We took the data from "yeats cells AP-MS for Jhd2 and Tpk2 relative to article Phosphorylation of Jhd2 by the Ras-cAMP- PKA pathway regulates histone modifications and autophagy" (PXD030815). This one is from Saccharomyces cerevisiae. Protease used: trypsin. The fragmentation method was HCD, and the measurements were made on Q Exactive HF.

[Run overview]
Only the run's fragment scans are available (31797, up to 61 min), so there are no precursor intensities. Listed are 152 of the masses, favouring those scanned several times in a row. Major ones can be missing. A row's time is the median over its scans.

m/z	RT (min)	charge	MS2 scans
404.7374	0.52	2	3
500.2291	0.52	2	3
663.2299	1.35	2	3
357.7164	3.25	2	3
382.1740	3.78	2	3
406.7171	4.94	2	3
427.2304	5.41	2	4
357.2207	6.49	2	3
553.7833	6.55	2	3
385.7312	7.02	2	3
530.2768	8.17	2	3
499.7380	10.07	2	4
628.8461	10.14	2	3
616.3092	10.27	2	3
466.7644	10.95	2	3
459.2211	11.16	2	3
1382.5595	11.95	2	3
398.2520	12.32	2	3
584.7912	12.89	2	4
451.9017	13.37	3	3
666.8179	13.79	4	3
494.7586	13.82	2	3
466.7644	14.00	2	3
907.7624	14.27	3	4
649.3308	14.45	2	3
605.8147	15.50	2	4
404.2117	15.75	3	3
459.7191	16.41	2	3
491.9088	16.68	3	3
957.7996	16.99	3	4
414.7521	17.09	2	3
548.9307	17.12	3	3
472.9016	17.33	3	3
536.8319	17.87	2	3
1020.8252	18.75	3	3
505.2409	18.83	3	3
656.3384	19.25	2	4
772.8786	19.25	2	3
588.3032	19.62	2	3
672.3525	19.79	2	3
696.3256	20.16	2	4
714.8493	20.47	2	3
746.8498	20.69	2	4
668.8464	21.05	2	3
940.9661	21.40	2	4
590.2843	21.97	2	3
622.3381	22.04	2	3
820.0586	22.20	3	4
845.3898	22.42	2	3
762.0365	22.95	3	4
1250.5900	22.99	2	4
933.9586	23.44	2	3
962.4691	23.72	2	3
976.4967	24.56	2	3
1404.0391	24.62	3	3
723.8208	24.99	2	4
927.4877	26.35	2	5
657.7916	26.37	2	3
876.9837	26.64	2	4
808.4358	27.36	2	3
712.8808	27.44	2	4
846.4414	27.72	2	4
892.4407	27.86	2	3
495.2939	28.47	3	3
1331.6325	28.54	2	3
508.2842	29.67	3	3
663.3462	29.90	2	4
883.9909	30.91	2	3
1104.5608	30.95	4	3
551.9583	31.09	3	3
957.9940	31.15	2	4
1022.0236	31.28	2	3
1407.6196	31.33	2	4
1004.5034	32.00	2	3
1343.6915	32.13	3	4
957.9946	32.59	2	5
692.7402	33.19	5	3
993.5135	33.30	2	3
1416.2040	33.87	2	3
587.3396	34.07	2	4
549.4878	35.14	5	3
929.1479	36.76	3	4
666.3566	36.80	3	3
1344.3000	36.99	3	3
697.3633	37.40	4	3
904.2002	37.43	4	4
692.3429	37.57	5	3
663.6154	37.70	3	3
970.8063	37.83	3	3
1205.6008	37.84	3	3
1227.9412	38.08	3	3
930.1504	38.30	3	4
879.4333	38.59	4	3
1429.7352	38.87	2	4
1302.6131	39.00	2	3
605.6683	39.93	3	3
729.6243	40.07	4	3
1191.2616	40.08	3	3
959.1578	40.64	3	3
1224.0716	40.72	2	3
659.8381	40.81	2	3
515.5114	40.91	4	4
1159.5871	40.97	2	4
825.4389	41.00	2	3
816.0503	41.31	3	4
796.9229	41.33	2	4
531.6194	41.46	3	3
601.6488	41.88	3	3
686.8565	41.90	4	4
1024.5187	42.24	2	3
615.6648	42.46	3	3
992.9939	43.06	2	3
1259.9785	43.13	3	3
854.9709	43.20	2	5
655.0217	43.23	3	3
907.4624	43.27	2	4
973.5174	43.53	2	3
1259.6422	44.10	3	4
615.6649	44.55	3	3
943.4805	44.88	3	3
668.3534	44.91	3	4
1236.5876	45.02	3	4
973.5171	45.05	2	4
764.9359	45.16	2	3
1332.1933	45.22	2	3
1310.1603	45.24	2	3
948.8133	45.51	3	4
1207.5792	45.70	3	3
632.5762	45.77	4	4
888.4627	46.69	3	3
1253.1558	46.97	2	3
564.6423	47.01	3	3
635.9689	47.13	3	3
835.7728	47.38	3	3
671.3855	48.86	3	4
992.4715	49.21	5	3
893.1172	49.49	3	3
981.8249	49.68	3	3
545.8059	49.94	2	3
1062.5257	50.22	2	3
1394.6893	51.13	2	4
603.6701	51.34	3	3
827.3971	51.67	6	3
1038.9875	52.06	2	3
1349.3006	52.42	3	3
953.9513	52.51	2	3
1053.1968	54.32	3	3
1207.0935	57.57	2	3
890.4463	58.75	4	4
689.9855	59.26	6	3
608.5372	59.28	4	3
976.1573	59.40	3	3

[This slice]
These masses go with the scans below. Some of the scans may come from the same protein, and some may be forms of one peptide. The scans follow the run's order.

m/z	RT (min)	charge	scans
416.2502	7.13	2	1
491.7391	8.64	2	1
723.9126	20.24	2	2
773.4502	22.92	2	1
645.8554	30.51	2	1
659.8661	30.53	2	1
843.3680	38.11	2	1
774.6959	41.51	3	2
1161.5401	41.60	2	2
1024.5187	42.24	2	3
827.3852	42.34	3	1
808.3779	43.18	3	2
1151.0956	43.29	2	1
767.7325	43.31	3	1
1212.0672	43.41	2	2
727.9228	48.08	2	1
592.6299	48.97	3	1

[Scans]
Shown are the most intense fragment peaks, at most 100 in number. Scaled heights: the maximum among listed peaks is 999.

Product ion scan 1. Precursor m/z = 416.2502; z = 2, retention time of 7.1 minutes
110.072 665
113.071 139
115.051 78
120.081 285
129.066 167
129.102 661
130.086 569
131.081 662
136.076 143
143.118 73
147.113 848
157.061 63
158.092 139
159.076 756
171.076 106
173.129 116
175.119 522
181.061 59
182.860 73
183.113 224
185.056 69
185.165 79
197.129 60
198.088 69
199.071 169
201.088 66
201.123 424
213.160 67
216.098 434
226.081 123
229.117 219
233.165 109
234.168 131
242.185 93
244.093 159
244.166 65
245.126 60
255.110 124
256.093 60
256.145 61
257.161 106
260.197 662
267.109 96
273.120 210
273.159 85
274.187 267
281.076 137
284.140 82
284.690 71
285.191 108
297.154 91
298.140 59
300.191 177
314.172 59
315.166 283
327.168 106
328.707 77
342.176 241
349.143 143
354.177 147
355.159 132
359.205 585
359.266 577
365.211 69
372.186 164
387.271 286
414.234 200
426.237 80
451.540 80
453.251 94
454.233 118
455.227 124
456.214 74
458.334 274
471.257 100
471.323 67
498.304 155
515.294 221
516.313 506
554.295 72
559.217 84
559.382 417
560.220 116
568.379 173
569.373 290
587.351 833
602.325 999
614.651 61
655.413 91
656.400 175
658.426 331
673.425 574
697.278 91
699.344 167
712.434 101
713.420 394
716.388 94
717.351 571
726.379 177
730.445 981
Top hit: TGNTVVLK
Certainty: confident
Matched peaks: {"129.102": "y1-H2O", "130.086": "y1-NH3", "131.081": "a2", "147.113": "y1", "159.076": "b2", "242.185": "y2-H2O", "245.126": "a3", "255.110": "b3-H2O", "256.093": "b3-NH3", "260.197": "y2", "273.120": "b3", "297.154": "int(NTV-H2O)", "300.191": "int(TVV)", "315.166": "int(NTV)", "359.266": "y3", "372.186": "int(GNTV)", "414.234": "int(NTVV)", "455.227": "b5-H2O", "458.334": "y4", "554.295": "b6-H2O", "559.382": "y5", "655.413": "y6-H2O", "656.400": "y6-NH3", "673.425": "y6", "712.434": "y7-H2O", "713.420": "y7-NH3", "730.445": "y7"}

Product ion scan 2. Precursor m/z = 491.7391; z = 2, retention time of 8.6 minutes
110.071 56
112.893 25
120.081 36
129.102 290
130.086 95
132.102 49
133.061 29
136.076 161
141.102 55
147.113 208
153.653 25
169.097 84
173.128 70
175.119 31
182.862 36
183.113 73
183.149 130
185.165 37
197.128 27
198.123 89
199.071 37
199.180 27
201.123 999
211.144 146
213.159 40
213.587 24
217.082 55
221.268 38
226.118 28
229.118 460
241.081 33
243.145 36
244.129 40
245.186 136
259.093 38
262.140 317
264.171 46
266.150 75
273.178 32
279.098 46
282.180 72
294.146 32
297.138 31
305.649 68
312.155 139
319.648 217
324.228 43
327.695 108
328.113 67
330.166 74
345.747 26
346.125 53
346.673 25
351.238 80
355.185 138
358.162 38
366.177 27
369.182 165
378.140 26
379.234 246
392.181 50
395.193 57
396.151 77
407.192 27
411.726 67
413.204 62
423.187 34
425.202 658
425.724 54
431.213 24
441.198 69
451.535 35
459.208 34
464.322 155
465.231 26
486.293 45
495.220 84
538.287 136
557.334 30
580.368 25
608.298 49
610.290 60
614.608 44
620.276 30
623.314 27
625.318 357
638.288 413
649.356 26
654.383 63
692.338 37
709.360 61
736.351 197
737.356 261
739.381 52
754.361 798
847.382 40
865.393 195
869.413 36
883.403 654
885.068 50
Top hit: VEESIYDK
Certainty: confident
Matched peaks: {"129.102": "y1-H2O", "130.086": "y1-NH3", "136.076": "Imm-Y", "147.113": "y1", "199.071": "int(ES-H2O)", "201.123": "a2", "217.082": "int(ES)", "229.118": "b2", "241.081": "int(EE-H2O)", "244.129": "y2-H2O", "259.093": "int(EE)", "262.140": "y2", "279.098": "int(YD)", "328.113": "int(EES-H2O)", "330.166": "a3", "346.125": "int(EES)", "358.162": "b3", "392.181": "int(IYD)", "407.192": "y3-H2O", "425.202": "y3", "459.208": "int(EESI)", "538.287": "y4", "608.298": "y5-NH3", "625.318": "y5", "736.351": "y6-H2O", "754.361": "y6", "865.393": "y7-H2O", "883.403": "y7"}

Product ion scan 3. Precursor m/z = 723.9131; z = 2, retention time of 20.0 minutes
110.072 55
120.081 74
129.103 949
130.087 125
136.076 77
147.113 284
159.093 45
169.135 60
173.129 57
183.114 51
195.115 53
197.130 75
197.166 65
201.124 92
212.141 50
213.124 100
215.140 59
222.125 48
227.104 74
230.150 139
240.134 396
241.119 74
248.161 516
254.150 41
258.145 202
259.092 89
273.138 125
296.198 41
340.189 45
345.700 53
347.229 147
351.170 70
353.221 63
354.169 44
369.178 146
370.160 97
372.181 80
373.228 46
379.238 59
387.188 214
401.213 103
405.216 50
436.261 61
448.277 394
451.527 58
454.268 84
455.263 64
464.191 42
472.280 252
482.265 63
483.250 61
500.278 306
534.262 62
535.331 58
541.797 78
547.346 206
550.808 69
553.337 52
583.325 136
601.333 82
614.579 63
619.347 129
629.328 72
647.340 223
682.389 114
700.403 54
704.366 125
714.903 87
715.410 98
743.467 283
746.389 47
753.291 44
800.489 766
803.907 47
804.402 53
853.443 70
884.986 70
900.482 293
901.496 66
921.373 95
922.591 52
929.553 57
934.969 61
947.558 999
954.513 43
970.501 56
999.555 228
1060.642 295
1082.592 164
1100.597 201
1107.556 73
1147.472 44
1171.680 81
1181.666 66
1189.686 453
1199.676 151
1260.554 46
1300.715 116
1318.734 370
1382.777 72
Top hit: KEEIFGPVVTVTK
Certainty: confident
Matched peaks: {"120.081": "Imm-F", "129.103": "y1-H2O", "130.087": "y1-NH3", "147.113": "y1", "169.135": "int(PV-CO)", "173.129": "int(VT-CO)", "183.114": "int(VT-H2O)", "197.130": "int(PV)", "201.124": "int(VT)", "230.150": "a2", "240.134": "b2-H2O", "241.119": "b2-NH3", "248.161": "y2", "254.150": "int(GPV)", "258.145": "b2", "259.092": "int(EE)", "296.198": "int(PVV)", "347.229": "y3", "353.221": "int(GPVV)", "369.178": "b3-H2O", "370.160": "b3-NH3", "387.188": "b3", "401.213": "b7++", "448.277": "y4", "472.280": "a4", "482.265": "b4-H2O", "483.250": "b4-NH3", "500.278": "b4", "541.797": "b10-H2O++", "547.346": "y5", "550.808": "b10++", "619.347": "a5", "629.328": "b5-H2O", "647.340": "b5", "704.366": "b6", "714.903": "precursor-H2O++", "715.410": "precursor-H2O++ iso1", "743.467": "y7", "800.489": "y8", "900.482": "b8", "929.553": "y9-H2O", "947.558": "y9", "999.555": "b9", "1060.642": "y10", "1082.592": "b10-H2O", "1100.597": "b10", "1171.680": "y11-H2O", "1181.666": "b11-H2O", "1189.686": "y11", "1199.676": "b11", "1300.715": "b12", "1318.734": "y12"}

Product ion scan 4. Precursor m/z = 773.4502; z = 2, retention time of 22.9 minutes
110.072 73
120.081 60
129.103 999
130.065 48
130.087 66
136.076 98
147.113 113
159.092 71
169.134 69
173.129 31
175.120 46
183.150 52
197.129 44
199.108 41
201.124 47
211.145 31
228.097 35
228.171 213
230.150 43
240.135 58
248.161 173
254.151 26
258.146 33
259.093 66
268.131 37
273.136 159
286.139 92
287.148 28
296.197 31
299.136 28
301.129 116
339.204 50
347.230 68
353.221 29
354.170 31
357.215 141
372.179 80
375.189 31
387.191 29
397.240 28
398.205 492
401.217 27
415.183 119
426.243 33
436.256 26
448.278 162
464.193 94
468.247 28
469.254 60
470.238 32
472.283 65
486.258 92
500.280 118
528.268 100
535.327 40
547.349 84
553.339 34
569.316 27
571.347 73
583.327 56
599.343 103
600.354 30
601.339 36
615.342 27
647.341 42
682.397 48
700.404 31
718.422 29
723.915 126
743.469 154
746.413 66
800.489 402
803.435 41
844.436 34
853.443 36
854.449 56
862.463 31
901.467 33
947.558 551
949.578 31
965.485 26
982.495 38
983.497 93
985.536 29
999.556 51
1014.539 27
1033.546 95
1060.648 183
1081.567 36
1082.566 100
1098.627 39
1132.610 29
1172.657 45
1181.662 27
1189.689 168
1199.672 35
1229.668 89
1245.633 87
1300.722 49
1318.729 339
Compared with scan 3, the neutral mass is about 99.07 Da heavier. Recurring here: that scan's y4, y5, y7, y8, y9, y10, y11 and y12. Shifted by that mass: scan 3's b2 to 357.215 (b3 here), b3 to 486.258 (b4 here), b4 to 599.343 (b5 here), b5 to 746.413 (b6 here), b6 to 803.435 (b7 here).
Top hit: VKEEIFGPVVTVTK
Certainty: confident
Matched peaks: {"120.081": "Imm-F", "129.103": "y1-H2O", "130.087": "y1-NH3", "147.113": "y1", "169.134": "int(PV-CO)", "173.129": "int(VT-CO)", "197.129": "int(PV)", "201.124": "int(VT)", "211.145": "b2-NH3", "228.171": "b2", "230.150": "y2-H2O", "240.135": "int(KE-H2O)", "248.161": "y2", "254.151": "int(GPV)", "258.146": "int(KE)", "259.093": "int(EE)", "296.197": "int(PVV)", "339.204": "b3-H2O", "347.230": "y3", "353.221": "int(GPVV)", "354.170": "int(EEI-H2O)", "357.215": "b3", "372.179": "int(EEI)", "387.191": "int(KEE)", "401.217": "int(FGPV)", "448.278": "y4", "468.247": "b4-H2O", "486.258": "b4", "500.280": "b9++", "547.349": "y5", "571.347": "a5", "599.343": "b5", "700.404": "b13++", "723.915": "y13++", "743.469": "y7", "746.413": "b6", "800.489": "y8", "803.435": "b7", "947.558": "y9", "999.556": "b9", "1060.648": "y10", "1098.627": "b10", "1172.657": "y11-NH3", "1181.662": "b11-H2O", "1189.689": "y11", "1199.672": "b11", "1300.722": "y12-H2O", "1318.729": "y12"}

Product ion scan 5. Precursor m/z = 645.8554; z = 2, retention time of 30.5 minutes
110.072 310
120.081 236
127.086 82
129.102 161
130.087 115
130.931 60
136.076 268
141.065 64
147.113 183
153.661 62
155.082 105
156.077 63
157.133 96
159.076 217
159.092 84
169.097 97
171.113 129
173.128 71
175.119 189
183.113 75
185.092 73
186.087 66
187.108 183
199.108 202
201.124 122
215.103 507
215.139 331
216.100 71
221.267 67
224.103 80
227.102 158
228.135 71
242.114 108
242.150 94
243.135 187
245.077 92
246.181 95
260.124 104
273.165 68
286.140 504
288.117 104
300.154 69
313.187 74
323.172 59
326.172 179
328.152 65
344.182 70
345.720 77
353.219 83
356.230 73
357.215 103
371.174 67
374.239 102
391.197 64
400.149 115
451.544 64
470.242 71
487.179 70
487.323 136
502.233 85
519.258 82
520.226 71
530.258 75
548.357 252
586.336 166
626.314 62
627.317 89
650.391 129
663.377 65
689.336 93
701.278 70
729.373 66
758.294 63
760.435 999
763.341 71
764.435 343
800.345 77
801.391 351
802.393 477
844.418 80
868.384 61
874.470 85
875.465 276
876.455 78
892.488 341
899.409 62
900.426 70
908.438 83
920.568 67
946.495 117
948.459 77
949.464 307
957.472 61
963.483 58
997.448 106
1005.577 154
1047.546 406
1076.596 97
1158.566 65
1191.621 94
Top hit: VDALQNYLQVK
Certainty: confident
Matched peaks: {"129.102": "y1-H2O", "130.087": "y1-NH3", "136.076": "Imm-Y", "147.113": "y1", "187.108": "a2", "215.103": "b2", "246.181": "y2", "286.140": "b3", "300.154": "int(DAL)", "313.187": "int(ALQ)", "356.230": "y3-H2O", "357.215": "y3-NH3", "374.239": "y3", "391.197": "int(NYL)", "487.323": "y4", "519.258": "int(LQNY)", "650.391": "y5", "764.435": "y6", "875.465": "y7-NH3", "892.488": "y7", "1005.577": "y8"}

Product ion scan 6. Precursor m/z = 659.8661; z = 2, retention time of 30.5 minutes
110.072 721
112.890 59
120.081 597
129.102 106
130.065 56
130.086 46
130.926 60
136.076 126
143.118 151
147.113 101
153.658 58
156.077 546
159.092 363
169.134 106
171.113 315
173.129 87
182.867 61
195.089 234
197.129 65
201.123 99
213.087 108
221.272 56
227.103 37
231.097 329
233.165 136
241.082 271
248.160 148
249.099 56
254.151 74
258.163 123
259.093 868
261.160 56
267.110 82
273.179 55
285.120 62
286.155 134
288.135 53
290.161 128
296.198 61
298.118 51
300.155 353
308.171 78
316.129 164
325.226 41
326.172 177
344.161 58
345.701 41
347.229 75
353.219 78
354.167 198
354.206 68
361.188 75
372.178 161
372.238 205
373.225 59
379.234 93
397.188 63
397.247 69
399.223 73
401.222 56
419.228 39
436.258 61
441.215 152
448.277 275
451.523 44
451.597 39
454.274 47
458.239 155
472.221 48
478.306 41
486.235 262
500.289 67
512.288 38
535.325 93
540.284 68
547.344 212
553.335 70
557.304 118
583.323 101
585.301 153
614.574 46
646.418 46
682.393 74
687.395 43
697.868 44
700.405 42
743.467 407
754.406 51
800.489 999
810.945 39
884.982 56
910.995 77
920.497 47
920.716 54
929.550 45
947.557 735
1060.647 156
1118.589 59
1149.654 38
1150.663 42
Against scan 3, the neutral mass is about 128.09 Da lighter. Recurring here: scan 3's y2, y3, y4, y5, y7, y8, y9 and y10. Moved by the same mass: scan 3's b3 to 259.093 (b2 here), b4 to 372.178 (b3 here).
Top hit: EEIFGPVVTVTK
Certainty: confident
Matched peaks: {"120.081": "Imm-F", "129.102": "y1-H2O", "130.086": "y1-NH3", "147.113": "y1", "169.134": "int(PV-CO)", "173.129": "int(VT-CO)", "197.129": "int(PV)", "201.123": "int(VT)", "231.097": "a2", "233.165": "int(IF-CO)", "241.082": "b2-H2O", "248.160": "y2", "254.151": "int(GPV)", "259.093": "b2", "261.160": "int(IF)", "296.198": "int(PVV)", "347.229": "y3", "353.219": "int(GPVV)", "354.167": "b3-H2O", "372.178": "b3", "372.238": "y7++", "397.247": "int(PVVT)", "401.222": "int(FGPV)", "448.277": "y4", "547.344": "y5", "646.418": "y6", "743.467": "y7", "800.489": "y8", "929.550": "y9-H2O", "947.557": "y9", "1060.647": "y10"}

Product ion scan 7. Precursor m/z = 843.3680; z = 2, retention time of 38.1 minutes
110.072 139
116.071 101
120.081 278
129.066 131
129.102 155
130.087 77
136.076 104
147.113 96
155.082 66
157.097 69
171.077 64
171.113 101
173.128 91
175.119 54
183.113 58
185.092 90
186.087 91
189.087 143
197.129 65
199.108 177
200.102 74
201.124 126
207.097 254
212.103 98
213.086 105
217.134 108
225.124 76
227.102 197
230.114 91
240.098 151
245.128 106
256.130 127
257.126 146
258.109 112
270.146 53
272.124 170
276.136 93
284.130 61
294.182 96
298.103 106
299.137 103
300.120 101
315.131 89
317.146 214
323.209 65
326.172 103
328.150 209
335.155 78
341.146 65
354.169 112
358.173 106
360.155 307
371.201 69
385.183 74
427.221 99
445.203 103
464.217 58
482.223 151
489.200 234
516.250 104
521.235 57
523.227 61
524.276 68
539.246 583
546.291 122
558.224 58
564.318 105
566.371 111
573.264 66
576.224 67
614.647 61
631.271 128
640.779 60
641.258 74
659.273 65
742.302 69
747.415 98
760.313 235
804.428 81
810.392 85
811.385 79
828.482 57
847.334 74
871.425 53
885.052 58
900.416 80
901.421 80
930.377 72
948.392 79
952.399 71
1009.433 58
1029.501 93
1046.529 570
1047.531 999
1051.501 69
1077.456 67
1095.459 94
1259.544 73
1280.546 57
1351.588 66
Top hit: VGDPFDESTFQGAQTS
Certainty: confident
Matched peaks: {"120.081": "Imm-F", "129.102": "a2", "157.097": "b2", "189.087": "y2-H2O", "207.097": "y2", "257.126": "int(QGA)", "272.124": "b3", "317.146": "y3-H2O", "335.155": "y3", "358.173": "int(GAQT)", "360.155": "int(DPF)", "385.183": "int(QGAQ)", "445.203": "y5-H2O", "489.200": "int(PFDE)", "573.264": "y6-H2O", "631.271": "b6", "742.302": "b7-H2O", "760.313": "b7", "930.377": "b9-H2O", "948.392": "b9", "1077.456": "b10-H2O", "1095.459": "b10", "1280.546": "b12", "1351.588": "b13"}

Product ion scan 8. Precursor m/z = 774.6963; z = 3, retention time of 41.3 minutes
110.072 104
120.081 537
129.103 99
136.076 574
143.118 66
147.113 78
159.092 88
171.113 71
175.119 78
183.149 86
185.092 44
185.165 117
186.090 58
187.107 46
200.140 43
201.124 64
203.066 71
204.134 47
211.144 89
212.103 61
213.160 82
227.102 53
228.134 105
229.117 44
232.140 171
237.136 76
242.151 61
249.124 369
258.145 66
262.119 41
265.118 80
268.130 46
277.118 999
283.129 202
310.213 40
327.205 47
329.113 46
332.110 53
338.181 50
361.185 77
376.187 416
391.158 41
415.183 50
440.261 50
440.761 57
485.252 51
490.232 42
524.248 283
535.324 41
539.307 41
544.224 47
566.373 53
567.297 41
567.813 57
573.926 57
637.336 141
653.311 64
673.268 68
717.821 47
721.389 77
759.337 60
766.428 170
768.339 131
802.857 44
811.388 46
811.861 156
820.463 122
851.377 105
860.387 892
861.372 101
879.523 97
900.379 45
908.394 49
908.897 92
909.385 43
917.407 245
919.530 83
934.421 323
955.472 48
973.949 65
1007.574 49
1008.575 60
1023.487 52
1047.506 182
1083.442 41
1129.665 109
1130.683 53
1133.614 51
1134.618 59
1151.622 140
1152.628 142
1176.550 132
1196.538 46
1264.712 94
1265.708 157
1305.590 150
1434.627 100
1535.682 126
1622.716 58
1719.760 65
Top hit: FEVINPSTEEEIC(+57.02)HIYEGR
Certainty: confident
Matched peaks: {"110.072": "Imm-H", "120.081": "Imm-F", "136.076": "Imm-Y", "175.119": "y1", "185.092": "int(PS)", "185.165": "int(VI-CO)", "200.140": "int(IN-CO)", "201.124": "int(EV-CO)", "212.103": "int(NP)", "213.160": "int(VI)", "228.134": "int(IN)", "229.117": "int(EV)", "232.140": "y2", "249.124": "a2", "277.118": "b2", "327.205": "int(VIN)", "361.185": "y3", "376.187": "b3", "415.183": "int(PSTE)", "524.248": "y4", "544.224": "int(PSTEE)", "637.336": "y5", "673.268": "int(PSTEEE)", "717.821": "y11++", "759.337": "y12-H2O++", "768.339": "y12++", "802.857": "y13-H2O++", "811.861": "y13++", "851.377": "y14-H2O++", "860.387": "y14++", "908.394": "y15-H2O++", "908.897": "y15-NH3++", "917.407": "y15++", "934.421": "y7", "973.949": "y16++", "1023.487": "y17++", "1047.506": "y8", "1176.550": "y9", "1305.590": "y10", "1434.627": "y11", "1535.682": "y12", "1622.716": "y13", "1719.760": "y14"}

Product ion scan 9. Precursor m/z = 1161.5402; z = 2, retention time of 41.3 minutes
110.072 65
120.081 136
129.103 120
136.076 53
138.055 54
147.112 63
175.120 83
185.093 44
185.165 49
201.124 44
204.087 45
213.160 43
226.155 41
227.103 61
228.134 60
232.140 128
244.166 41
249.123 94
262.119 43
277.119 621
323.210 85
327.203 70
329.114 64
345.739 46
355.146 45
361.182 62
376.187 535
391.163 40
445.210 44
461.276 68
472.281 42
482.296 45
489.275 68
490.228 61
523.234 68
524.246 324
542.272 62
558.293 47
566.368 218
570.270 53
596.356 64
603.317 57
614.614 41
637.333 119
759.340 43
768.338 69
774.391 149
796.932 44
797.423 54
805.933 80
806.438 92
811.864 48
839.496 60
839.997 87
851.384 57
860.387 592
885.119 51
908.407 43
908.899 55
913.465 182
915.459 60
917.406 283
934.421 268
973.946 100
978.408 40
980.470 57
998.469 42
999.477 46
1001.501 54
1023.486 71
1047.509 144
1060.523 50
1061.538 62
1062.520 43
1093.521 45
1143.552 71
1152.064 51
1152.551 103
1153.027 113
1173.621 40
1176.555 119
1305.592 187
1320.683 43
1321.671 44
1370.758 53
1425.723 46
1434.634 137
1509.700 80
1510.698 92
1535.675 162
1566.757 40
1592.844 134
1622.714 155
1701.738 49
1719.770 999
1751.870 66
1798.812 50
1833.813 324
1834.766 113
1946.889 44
The same neutral mass as scan 8, in a different charge state and at about the same time. The peaks in common include that scan's y12++, y13, y13++, y14, y14++, y15++, y16++ and y17++.
Top hit: FEVINPSTEEEIC(+57.02)HIYEGR
Certainty: confident
Matched peaks: {"110.072": "Imm-H", "120.081": "Imm-F", "136.076": "Imm-Y", "175.120": "y1", "185.093": "int(PS)", "185.165": "int(VI-CO)", "213.160": "int(VI)", "228.134": "int(IN)", "232.140": "y2", "249.123": "a2", "277.119": "b2", "327.203": "int(VIN)", "361.182": "y3", "376.187": "b3", "461.276": "a4", "489.275": "b4", "524.246": "y4", "603.317": "b5", "637.333": "y5", "759.340": "y12-H2O++", "768.338": "y12++", "774.391": "y6", "811.864": "y13++", "851.384": "y14-H2O++", "860.387": "y14++", "908.407": "y15-H2O++", "908.899": "y15-NH3++", "917.406": "y15++", "934.421": "y7", "973.946": "y16++", "999.477": "b9-H2O", "1023.486": "y17++", "1047.509": "y8", "1152.551": "precursor-H2O++", "1153.027": "precursor-NH3++", "1176.555": "y9", "1305.592": "y10", "1434.634": "y11", "1535.675": "y12", "1622.714": "y13", "1701.738": "y14-H2O", "1719.770": "y14", "1798.812": "b15", "1833.813": "y15", "1946.889": "y16"}

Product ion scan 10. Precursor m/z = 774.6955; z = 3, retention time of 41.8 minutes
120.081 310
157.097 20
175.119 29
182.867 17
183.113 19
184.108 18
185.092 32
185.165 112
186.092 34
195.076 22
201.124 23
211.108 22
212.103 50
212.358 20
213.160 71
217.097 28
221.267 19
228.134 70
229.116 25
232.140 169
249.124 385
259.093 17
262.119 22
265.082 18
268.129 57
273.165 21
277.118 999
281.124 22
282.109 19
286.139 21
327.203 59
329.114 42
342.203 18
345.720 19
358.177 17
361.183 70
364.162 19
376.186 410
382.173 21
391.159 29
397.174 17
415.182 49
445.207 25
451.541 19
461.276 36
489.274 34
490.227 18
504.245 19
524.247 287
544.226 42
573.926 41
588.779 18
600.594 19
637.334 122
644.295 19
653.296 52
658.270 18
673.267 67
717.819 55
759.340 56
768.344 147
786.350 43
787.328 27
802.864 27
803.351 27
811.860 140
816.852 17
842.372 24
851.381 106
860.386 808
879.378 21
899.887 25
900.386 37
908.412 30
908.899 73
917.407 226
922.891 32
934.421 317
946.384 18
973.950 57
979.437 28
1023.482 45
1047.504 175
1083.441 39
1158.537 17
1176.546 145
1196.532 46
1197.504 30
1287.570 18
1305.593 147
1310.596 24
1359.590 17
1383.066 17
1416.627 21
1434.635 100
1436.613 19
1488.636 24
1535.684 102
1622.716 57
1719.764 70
The same neutral mass as scan 9, at another charge and at about the same time. Shared peaks include that scan's y12++, y13, y13++, y14, y14++, y15++, y16++ and y17++.
Top hit: FEVINPSTEEEIC(+57.02)HIYEGR
Certainty: confident
Matched peaks: {"120.081": "Imm-F", "157.097": "int(PS-CO)", "175.119": "y1", "184.108": "int(NP-CO)", "185.092": "int(PS)", "185.165": "int(VI-CO)", "201.124": "int(EV-CO)", "211.108": "int(EV-H2O)", "212.103": "int(NP)", "213.160": "int(VI)", "228.134": "int(IN)", "229.116": "int(EV)", "232.140": "y2", "249.124": "a2", "259.093": "int(EE)", "268.129": "int(PST-H2O)", "277.118": "b2", "286.139": "int(PST)", "327.203": "int(VIN)", "342.203": "int(EVI)", "358.177": "b3-H2O", "361.183": "y3", "376.186": "b3", "415.182": "int(PSTE)", "461.276": "a4", "489.274": "b4", "524.247": "y4", "544.226": "int(PSTEE)", "588.779": "y9++", "637.334": "y5", "644.295": "y10-H2O++", "653.296": "y10++", "673.267": "int(PSTEEE)", "717.819": "y11++", "759.340": "y12-H2O++", "768.344": "y12++", "803.351": "y13-NH3++", "811.860": "y13++", "851.381": "y14-H2O++", "860.386": "y14++", "908.899": "y15-NH3++", "917.407": "y15++", "934.421": "y7", "973.950": "y16++", "1023.482": "y17++", "1047.504": "y8", "1158.537": "y9-H2O", "1176.546": "y9", "1287.570": "y10-H2O", "1305.593": "y10", "1416.627": "y11-H2O", "1434.635": "y11", "1535.684": "y12", "1622.716": "y13", "1719.764": "y14"}

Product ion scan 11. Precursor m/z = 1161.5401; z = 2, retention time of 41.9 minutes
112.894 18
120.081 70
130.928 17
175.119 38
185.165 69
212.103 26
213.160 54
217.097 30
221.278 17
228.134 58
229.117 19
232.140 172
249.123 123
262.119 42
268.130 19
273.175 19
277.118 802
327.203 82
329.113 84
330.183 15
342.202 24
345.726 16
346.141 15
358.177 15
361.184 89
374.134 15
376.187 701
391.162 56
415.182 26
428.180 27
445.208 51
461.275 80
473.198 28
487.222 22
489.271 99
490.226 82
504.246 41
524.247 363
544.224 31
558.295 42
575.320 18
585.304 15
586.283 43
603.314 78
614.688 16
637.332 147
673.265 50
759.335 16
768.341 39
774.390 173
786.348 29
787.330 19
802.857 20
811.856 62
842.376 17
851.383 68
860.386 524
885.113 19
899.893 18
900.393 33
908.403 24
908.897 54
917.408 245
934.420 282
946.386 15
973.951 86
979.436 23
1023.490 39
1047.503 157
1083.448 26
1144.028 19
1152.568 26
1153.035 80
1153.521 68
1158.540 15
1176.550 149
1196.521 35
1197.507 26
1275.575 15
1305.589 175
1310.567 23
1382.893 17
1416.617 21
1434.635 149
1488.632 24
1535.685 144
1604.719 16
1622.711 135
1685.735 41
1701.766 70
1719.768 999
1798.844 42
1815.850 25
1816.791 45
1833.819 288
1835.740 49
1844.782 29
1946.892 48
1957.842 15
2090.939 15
Same precursor as scan 9. The peaks in common include scan 9's y13++, y14, y14++, y15, y15++, y16, y16++ and y17++.
Top hit: FEVINPSTEEEIC(+57.02)HIYEGR
Certainty: confident
Matched peaks: {"120.081": "Imm-F", "175.119": "y1", "185.165": "int(VI-CO)", "212.103": "int(NP)", "213.160": "int(VI)", "228.134": "int(IN)", "229.117": "int(EV)", "232.140": "y2", "249.123": "a2", "277.118": "b2", "327.203": "int(VIN)", "342.202": "int(EVI)", "358.177": "b3-H2O", "361.184": "y3", "376.187": "b3", "415.182": "int(PSTE)", "461.275": "a4", "489.271": "b4", "524.247": "y4", "544.224": "int(PSTEE)", "575.320": "a5", "585.304": "b5-H2O", "586.283": "b5-NH3", "603.314": "b5", "637.332": "y5", "673.265": "int(PSTEEE)", "759.335": "y12-H2O++", "768.341": "y12++", "774.390": "y6", "802.857": "y13-H2O++", "811.856": "y13++", "851.383": "y14-H2O++", "860.386": "y14++", "908.403": "y15-H2O++", "908.897": "y15-NH3++", "917.408": "y15++", "934.420": "y7", "973.951": "y16++", "1023.490": "y17++", "1047.503": "y8", "1153.035": "precursor-NH3++", "1158.540": "y9-H2O", "1176.550": "y9", "1275.575": "b11", "1305.589": "y10", "1416.617": "y11-H2O", "1434.635": "y11", "1535.685": "y12", "1622.711": "y13", "1685.735": "b14", "1701.766": "y14-H2O", "1719.768": "y14", "1798.844": "b15", "1816.791": "y15-NH3", "1833.819": "y15", "1946.892": "y16", "2090.939": "b17"}

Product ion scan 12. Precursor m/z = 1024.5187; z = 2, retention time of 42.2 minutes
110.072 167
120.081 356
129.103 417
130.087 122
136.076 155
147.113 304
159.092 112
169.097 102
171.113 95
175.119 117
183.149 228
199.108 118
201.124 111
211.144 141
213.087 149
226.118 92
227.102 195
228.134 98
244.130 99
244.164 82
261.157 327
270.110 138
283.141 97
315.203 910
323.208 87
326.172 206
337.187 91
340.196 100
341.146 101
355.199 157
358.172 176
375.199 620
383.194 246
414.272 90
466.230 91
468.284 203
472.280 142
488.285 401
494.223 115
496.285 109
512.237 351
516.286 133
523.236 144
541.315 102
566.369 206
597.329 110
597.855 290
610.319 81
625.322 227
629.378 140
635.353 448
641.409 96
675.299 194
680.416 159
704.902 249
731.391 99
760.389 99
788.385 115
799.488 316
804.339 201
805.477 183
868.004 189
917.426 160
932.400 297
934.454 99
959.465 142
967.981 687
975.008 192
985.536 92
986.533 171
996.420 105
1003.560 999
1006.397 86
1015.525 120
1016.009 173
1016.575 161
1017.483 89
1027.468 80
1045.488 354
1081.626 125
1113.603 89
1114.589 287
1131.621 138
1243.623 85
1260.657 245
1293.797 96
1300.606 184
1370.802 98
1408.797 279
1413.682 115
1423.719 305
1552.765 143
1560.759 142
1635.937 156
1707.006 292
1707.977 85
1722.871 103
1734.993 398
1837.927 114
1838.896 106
Top hit: LPN(+0.98)GLEYEQPTGLFINNK
Certainty: confident
Matched peaks: {"120.081": "Imm-F", "129.103": "y1-H2O", "130.087": "y1-NH3", "136.076": "Imm-Y", "147.113": "y1", "171.113": "int(GL)", "183.149": "a2", "199.108": "int(PT)", "211.144": "b2", "213.087": "int(PN(+0.98))", "226.118": "int(QP)", "228.134": "int(IN)", "244.130": "y2-NH3", "261.157": "y2", "270.110": "int(PN(+0.98)G)", "326.172": "b3", "355.199": "a4", "358.172": "y3-NH3", "375.199": "y3", "383.194": "b4", "468.284": "a5", "488.285": "y4", "496.285": "b5", "512.237": "int(PN(+0.98)GLE)", "516.286": "int(PTGLF)", "597.329": "a6", "625.322": "b6", "635.353": "y5", "675.299": "int(PN(+0.98)GLEY)", "760.389": "a7", "788.385": "b7", "917.426": "b8", "959.465": "y17-NH3++", "967.981": "y17++", "985.536": "y9-H2O", "986.533": "y9-NH3", "1003.560": "y9", "1015.525": "precursor-H2O++", "1016.009": "precursor-NH3++", "1027.468": "b9-H2O", "1045.488": "b9", "1113.603": "y10-H2O", "1114.589": "y10-NH3", "1131.621": "y10", "1243.623": "y11-NH3", "1260.657": "y11", "1300.606": "b12", "1413.682": "b13", "1423.719": "y12", "1552.765": "y13", "1560.759": "b14", "1722.871": "y15"}

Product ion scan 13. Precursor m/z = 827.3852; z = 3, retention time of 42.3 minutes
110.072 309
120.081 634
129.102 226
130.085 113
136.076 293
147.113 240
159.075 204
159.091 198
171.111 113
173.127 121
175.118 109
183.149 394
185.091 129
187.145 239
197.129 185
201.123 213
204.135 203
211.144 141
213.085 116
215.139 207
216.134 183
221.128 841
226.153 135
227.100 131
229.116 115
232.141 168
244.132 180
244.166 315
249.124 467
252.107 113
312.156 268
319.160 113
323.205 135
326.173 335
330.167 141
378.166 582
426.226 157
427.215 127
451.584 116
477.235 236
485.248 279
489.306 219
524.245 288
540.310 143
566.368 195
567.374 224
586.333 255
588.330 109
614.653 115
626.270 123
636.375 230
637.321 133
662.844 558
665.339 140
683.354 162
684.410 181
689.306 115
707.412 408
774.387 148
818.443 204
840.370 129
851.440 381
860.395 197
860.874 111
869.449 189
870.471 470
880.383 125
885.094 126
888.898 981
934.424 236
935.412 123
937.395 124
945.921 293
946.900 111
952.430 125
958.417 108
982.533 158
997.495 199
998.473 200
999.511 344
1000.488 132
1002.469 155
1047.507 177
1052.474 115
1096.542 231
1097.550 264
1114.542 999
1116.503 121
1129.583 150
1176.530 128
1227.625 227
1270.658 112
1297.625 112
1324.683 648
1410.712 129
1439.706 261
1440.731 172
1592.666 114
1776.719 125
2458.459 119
Top hit: TFEVINPSTE(+57.02)EEIC(+57.02)HIYEGR
Certainty: unlikely
Not ruled out: TFEVINPSTEE(+57.02)EIC(+57.02)HIYEGR (unlikely)
Localization is not certain.
Matched peaks under the best match: {"110.072": "Imm-H", "120.081": "Imm-F", "136.076": "Imm-Y", "175.118": "y1", "221.128": "a2", "232.141": "y2", "249.124": "b2", "378.166": "b3", "477.235": "b4", "524.245": "y4", "637.321": "y5", "774.387": "y6", "840.370": "y13++", "880.383": "y14-NH3++", "888.898": "y14++", "934.424": "y7", "937.395": "y15-NH3++", "945.921": "y15++", "1002.469": "y16++", "1047.507": "y8", "1116.503": "y18++", "1176.530": "y9"}

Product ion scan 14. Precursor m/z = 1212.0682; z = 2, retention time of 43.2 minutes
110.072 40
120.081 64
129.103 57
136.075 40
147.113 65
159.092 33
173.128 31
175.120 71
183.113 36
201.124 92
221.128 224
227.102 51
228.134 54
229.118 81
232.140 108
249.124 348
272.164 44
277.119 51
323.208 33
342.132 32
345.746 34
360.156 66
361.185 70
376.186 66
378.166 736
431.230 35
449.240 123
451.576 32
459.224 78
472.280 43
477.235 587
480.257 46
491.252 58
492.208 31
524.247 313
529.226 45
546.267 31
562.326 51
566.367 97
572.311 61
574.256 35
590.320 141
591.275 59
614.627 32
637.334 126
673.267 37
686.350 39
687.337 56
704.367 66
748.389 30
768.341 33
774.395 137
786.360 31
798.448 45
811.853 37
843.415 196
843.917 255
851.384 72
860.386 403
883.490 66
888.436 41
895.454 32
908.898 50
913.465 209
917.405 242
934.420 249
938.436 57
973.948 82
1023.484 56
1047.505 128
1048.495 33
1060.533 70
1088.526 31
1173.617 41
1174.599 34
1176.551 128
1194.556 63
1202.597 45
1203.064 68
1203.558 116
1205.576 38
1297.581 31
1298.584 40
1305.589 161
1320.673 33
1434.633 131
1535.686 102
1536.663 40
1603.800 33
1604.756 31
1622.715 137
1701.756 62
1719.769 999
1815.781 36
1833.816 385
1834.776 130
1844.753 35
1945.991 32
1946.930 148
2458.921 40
Against scan 8, the neutral mass is about 101.05 Da heavier. Recurring here: scan 8's y12++, y13, y13++, y14, y14++, y15++, y16++ and y17++. Shifted by that mass: scan 8's b2 to 378.166 (b3 here), b3 to 477.235 (b4 here).
Top hit: TFEVINPSTEEEIC(+57.02)HIYEGR
Certainty: confident
Matched peaks: {"110.072": "Imm-H", "120.081": "Imm-F", "136.075": "Imm-Y", "175.120": "y1", "201.124": "int(EV-CO)", "221.128": "a2", "228.134": "int(IN)", "229.118": "int(EV)", "232.140": "y2", "249.124": "b2", "277.119": "int(FE)", "360.156": "b3-H2O", "361.185": "y3", "376.186": "int(FEV)", "378.166": "b3", "449.240": "a4", "459.224": "b4-H2O", "477.235": "b4", "524.247": "y4", "562.326": "a5", "572.311": "b5-H2O", "590.320": "b5", "637.334": "y5", "673.267": "int(PSTEEE)", "686.350": "b6-H2O", "687.337": "b6-NH3", "704.367": "b6", "768.341": "y12++", "774.395": "y6", "811.853": "y13++", "851.384": "y14-H2O++", "860.386": "y14++", "888.436": "b8", "908.898": "y15-NH3++", "917.405": "y15++", "934.420": "y7", "973.948": "y16++", "1023.484": "y17++", "1047.505": "y8", "1176.551": "y9", "1203.064": "precursor-H2O++", "1203.558": "precursor-NH3++", "1305.589": "y10", "1434.633": "y11", "1535.686": "y12", "1622.715": "y13", "1701.756": "y14-H2O", "1719.769": "y14", "1815.781": "y15-H2O", "1833.816": "y15"}

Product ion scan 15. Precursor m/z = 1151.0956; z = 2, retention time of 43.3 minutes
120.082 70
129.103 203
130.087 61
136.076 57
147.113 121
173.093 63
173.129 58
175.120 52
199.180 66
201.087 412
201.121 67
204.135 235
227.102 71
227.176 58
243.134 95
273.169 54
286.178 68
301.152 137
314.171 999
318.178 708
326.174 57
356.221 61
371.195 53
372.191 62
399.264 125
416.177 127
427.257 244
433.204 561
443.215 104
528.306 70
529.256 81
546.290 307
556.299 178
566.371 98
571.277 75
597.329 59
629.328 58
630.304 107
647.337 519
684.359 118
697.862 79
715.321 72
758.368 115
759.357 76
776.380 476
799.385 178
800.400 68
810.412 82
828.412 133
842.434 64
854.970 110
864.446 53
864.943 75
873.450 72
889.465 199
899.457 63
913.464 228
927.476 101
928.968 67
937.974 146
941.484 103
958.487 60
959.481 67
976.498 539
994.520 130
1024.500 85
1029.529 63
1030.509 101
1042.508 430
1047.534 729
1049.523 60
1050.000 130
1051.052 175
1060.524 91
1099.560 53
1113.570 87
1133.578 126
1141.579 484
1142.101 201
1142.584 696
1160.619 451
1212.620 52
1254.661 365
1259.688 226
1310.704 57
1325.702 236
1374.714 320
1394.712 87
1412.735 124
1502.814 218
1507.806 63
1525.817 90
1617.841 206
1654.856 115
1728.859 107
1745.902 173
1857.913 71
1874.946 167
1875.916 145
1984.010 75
Top hit: AELIEQDKDVIASIETLDNGK
Certainty: confident
Matched peaks: {"129.103": "y1-H2O", "130.087": "y1-NH3", "147.113": "y1", "173.093": "a2", "199.180": "int(LI-CO)", "201.087": "b2", "204.135": "y2", "227.176": "int(LI)", "243.134": "int(EL)", "286.178": "a3", "301.152": "y3-NH3", "314.171": "b3", "318.178": "y3", "356.221": "int(ELI)", "371.195": "int(IEQ)", "372.191": "int(QDK)", "399.264": "a4", "416.177": "y4-NH3", "427.257": "b4", "433.204": "y4", "528.306": "a5", "546.290": "y5", "556.299": "b5", "629.328": "y6-H2O", "647.337": "y6", "684.359": "b6", "697.862": "b13-H2O++", "758.368": "y7-H2O", "759.357": "y7-NH3", "776.380": "y7", "799.385": "b7", "864.446": "y16-H2O++", "864.943": "y16-NH3++", "873.450": "y16++", "889.465": "y8", "927.476": "b8", "928.968": "y17-H2O++", "937.974": "y17++", "958.487": "y9-H2O", "959.481": "y9-H2O iso1", "976.498": "y9", "994.520": "y18++", "1024.500": "b9-H2O", "1029.529": "y10-H2O", "1030.509": "y10-NH3", "1042.508": "b9", "1047.534": "y10", "1051.052": "y19++", "1141.579": "b10", "1142.101": "precursor-H2O++", "1142.584": "precursor-NH3++", "1160.619": "y11", "1254.661": "b11", "1259.688": "y12", "1325.702": "b12", "1374.714": "y13", "1394.712": "b13-H2O", "1412.735": "b13", "1502.814": "y14", "1507.806": "b14-H2O", "1525.817": "b14", "1617.841": "y15", "1654.856": "b15", "1728.859": "y16-NH3", "1745.902": "y16", "1857.913": "y17-NH3", "1874.946": "y17", "1984.010": "b18"}

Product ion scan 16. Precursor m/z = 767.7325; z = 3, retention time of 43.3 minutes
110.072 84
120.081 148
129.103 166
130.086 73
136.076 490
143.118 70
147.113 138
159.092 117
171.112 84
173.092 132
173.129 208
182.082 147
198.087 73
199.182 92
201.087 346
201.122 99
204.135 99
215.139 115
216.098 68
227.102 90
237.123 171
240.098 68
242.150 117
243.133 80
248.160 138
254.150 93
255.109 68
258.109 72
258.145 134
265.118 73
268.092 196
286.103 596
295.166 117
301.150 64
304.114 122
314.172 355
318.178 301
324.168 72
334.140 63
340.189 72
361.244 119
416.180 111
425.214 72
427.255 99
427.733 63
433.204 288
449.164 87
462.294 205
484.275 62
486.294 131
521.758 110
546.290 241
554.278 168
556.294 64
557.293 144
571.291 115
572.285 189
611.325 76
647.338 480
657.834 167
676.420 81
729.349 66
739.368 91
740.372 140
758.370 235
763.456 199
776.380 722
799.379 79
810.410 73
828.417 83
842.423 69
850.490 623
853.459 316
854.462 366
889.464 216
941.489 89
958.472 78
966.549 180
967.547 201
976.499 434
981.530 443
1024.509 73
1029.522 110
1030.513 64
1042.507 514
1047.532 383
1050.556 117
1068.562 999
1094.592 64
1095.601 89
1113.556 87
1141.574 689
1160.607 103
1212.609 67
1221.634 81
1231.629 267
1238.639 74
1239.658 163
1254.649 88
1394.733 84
Same neutral mass as scan 15, in a different charge state and at about the same time. The peaks in common include that scan's y4, y5, y6, y7, y8, y9, y10 and y11.
Top hit: AELIEQDKDVIASIETLDNGK
Certainty: confident
Matched peaks: {"129.103": "y1-H2O", "130.086": "y1-NH3", "147.113": "y1", "173.092": "a2", "201.087": "b2", "204.135": "y2", "301.150": "y3-NH3", "314.172": "b3", "318.178": "y3", "416.180": "y4-NH3", "427.255": "b4", "433.204": "y4", "484.275": "int(LIEQ)", "521.758": "b9++", "546.290": "y5", "556.294": "b5", "571.291": "b10++", "647.338": "y6", "758.370": "y7-H2O", "776.380": "y7", "799.379": "b7", "889.464": "y8", "976.499": "y9", "1029.522": "y10-H2O", "1030.513": "y10-NH3", "1042.507": "b9", "1047.532": "y10", "1141.574": "b10", "1160.607": "y11", "1254.649": "b11"}

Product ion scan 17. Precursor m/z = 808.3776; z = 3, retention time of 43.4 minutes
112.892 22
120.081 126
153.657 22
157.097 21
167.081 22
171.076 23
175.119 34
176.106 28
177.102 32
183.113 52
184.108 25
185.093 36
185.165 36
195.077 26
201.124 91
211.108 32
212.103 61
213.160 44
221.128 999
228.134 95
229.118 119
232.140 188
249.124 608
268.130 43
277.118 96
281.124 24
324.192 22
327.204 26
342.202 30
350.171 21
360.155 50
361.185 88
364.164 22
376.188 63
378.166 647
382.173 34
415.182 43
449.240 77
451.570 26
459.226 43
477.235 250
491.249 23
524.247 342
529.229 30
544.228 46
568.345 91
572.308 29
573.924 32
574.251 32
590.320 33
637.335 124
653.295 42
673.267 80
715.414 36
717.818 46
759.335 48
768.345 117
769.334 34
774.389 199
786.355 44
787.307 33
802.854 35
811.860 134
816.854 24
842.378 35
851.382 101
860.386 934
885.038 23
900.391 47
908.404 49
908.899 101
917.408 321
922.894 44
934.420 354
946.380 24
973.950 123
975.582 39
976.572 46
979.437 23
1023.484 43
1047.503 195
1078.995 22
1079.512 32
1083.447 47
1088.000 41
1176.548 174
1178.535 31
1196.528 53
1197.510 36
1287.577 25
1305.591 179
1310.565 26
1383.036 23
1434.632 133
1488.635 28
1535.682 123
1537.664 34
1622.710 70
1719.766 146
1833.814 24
The same neutral mass as scan 14, in a different charge state and at about the same time. Recurring here: scan 14's y13, y13++, y14, y14++, y15, y15++, y16++ and y17++.
Top hit: TFEVINPSTEEEIC(+57.02)HIYEGR
Certainty: confident
Matched peaks: {"120.081": "Imm-F", "157.097": "int(PS-CO)", "167.081": "int(PS-H2O)", "175.119": "y1", "184.108": "int(NP-CO)", "185.093": "int(PS)", "185.165": "int(VI-CO)", "201.124": "int(EV-CO)", "211.108": "int(EV-H2O)", "212.103": "int(NP)", "213.160": "int(VI)", "221.128": "a2", "228.134": "int(IN)", "229.118": "int(EV)", "232.140": "y2", "249.124": "b2", "277.118": "int(FE)", "324.192": "int(EVI-H2O)", "327.204": "int(VIN)", "342.202": "int(EVI)", "350.171": "a3", "360.155": "b3-H2O", "361.185": "y3", "376.188": "int(FEV)", "378.166": "b3", "415.182": "int(PSTE)", "449.240": "a4", "459.226": "b4-H2O", "477.235": "b4", "524.247": "y4", "544.228": "int(PSTEE)", "572.308": "b5-H2O", "590.320": "b5", "637.335": "y5", "653.295": "y10++", "673.267": "int(PSTEEE)", "717.818": "y11++", "759.335": "y12-H2O++", "768.345": "y12++", "774.389": "y6", "802.854": "y13-H2O++", "811.860": "y13++", "851.382": "y14-H2O++", "860.386": "y14++", "908.404": "y15-H2O++", "908.899": "y15-NH3++", "917.408": "y15++", "934.420": "y7", "973.950": "y16++", "1023.484": "y17++", "1047.503": "y8", "1078.995": "y18-H2O++", "1088.000": "y18++", "1176.548": "y9", "1287.577": "y10-H2O", "1305.591": "y10", "1434.632": "y11", "1535.682": "y12", "1622.710": "y13", "1719.766": "y14", "1833.814": "y15"}

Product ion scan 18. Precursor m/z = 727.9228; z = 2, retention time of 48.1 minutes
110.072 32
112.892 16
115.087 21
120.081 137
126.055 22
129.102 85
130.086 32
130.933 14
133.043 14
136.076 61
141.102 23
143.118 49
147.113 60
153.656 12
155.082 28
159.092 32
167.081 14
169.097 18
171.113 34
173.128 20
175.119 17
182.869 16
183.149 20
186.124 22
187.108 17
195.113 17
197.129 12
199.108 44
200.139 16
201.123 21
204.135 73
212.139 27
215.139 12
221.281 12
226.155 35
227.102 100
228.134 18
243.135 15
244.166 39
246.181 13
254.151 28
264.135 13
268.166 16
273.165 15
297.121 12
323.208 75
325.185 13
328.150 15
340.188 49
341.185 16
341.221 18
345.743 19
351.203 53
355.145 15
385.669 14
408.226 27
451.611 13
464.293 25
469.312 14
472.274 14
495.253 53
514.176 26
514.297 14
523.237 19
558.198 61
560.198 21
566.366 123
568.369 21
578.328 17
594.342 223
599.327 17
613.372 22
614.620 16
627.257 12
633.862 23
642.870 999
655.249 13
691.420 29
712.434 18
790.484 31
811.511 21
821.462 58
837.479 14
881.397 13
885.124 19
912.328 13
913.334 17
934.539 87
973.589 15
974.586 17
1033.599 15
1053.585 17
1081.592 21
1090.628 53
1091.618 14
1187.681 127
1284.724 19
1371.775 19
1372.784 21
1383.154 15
Top hit: GIPPGVINIVSGFGK
Certainty: confident
Matched peaks: {"120.081": "Imm-F", "129.102": "y1-H2O", "130.086": "y1-NH3", "143.118": "a2", "147.113": "y1", "155.082": "int(PG)", "171.113": "b2", "186.124": "y2-H2O", "187.108": "y2-NH3", "195.113": "int(PP)", "200.139": "int(IN-CO)", "204.135": "y2", "228.134": "int(IN)", "254.151": "int(PGV)", "268.166": "b3", "341.221": "int(INI)", "351.203": "y3", "408.226": "y4", "495.253": "y5", "578.328": "int(PPGVIN)", "594.342": "y12++", "633.862": "y13-H2O++", "642.870": "y13++", "934.539": "y9", "1033.599": "y10", "1090.628": "y11", "1187.681": "y12", "1284.724": "y13"}

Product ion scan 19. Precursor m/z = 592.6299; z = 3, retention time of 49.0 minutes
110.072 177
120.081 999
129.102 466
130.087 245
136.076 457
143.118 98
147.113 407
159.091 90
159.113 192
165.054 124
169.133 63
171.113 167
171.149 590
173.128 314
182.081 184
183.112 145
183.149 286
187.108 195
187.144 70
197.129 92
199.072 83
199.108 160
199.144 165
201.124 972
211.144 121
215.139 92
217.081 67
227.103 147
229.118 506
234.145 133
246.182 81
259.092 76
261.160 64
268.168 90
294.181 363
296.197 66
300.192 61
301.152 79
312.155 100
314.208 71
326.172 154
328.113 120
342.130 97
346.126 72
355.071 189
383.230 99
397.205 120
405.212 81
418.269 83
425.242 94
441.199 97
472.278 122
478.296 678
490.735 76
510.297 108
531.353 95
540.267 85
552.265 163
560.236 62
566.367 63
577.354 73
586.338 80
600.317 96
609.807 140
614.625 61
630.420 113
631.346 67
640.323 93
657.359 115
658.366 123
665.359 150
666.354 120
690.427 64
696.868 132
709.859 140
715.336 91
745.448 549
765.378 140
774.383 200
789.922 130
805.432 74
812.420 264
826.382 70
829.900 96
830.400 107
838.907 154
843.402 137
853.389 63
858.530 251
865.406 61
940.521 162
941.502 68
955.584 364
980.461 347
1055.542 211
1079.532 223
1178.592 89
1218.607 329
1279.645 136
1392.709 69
Against scan 2, the neutral mass is about 793.40 Da heavier. The peaks in common include scan 2's b2 and y1. Shifted by that mass: that scan's y2 to 1055.542 (y8 here), y3 to 1218.607 (y9 here).
Top hit: VEESIYDKFIEEFK
Certainty: confident
Matched peaks: {"120.081": "Imm-F", "129.102": "y1-H2O", "130.087": "y1-NH3", "136.076": "Imm-Y", "147.113": "y1", "201.124": "a2", "229.118": "b2", "294.181": "y2", "328.113": "int(EES-H2O)", "346.126": "int(EES)", "405.212": "y3-H2O", "540.267": "b5-H2O", "552.265": "y4", "609.807": "y9++", "665.359": "y5", "666.354": "y10++", "709.859": "y11++", "765.378": "y12-H2O++", "774.383": "y12++", "812.420": "y6", "829.900": "y13-H2O++", "830.400": "y13-NH3++", "838.907": "y13++", "940.521": "y7", "1055.542": "y8", "1218.607": "y9"}

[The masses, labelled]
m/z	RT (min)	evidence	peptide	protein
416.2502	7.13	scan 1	TGNTVVLK	ALD4 (or a close relative)
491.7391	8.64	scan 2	VEESIYDK	ALD4
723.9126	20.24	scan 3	KEEIFGPVVTVTK	ALD4
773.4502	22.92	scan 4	VKEEIFGPVVTVTK	ALD4
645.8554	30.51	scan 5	VDALQNYLQVK	ALD4
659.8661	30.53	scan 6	EEIFGPVVTVTK	ALD4
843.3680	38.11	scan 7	VGDPFDESTFQGAQTS	ALD4
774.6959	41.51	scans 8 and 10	FEVINPSTEEEIC(+57.02)HIYEGR	ALD4
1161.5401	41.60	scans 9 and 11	FEVINPSTEEEIC(+57.02)HIYEGR	ALD4
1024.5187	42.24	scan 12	LPN(+0.98)GLEYEQPTGLFINNK	ALD4
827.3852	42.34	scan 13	TFEVINPSTE(+57.02)EEIC(+57.02)HIYEGR (only a guess)	ALD4, if the peptide is right
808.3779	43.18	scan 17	TFEVINPSTEEEIC(+57.02)HIYEGR	ALD4
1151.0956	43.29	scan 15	AELIEQDKDVIASIETLDNGK	ALD4
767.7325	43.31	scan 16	AELIEQDKDVIASIETLDNGK	ALD4
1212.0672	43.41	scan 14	TFEVINPSTEEEIC(+57.02)HIYEGR	ALD4
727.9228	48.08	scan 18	GIPPGVINIVSGFGK	ALD4
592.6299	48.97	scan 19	VEESIYDKFIEEFK	ALD4

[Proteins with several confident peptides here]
- Scans 1, 2, 3, 4, 5, 6, 7, 8, 9, 10, 11, 12, 14, 15, 16, 17, 18 and 19: 13 peptides of Potassium-activated aldehyde dehydrogenase, mitochondrial (ALD4, P46367). These scans cover residues 35-52, 61-80, 116-136, 208-215, 235-249, 332-345, 353-368, 418-431 and 501-511 of its 519 residues. 1 of the peptides could also come from a close relative. Scan 13 may belong here too.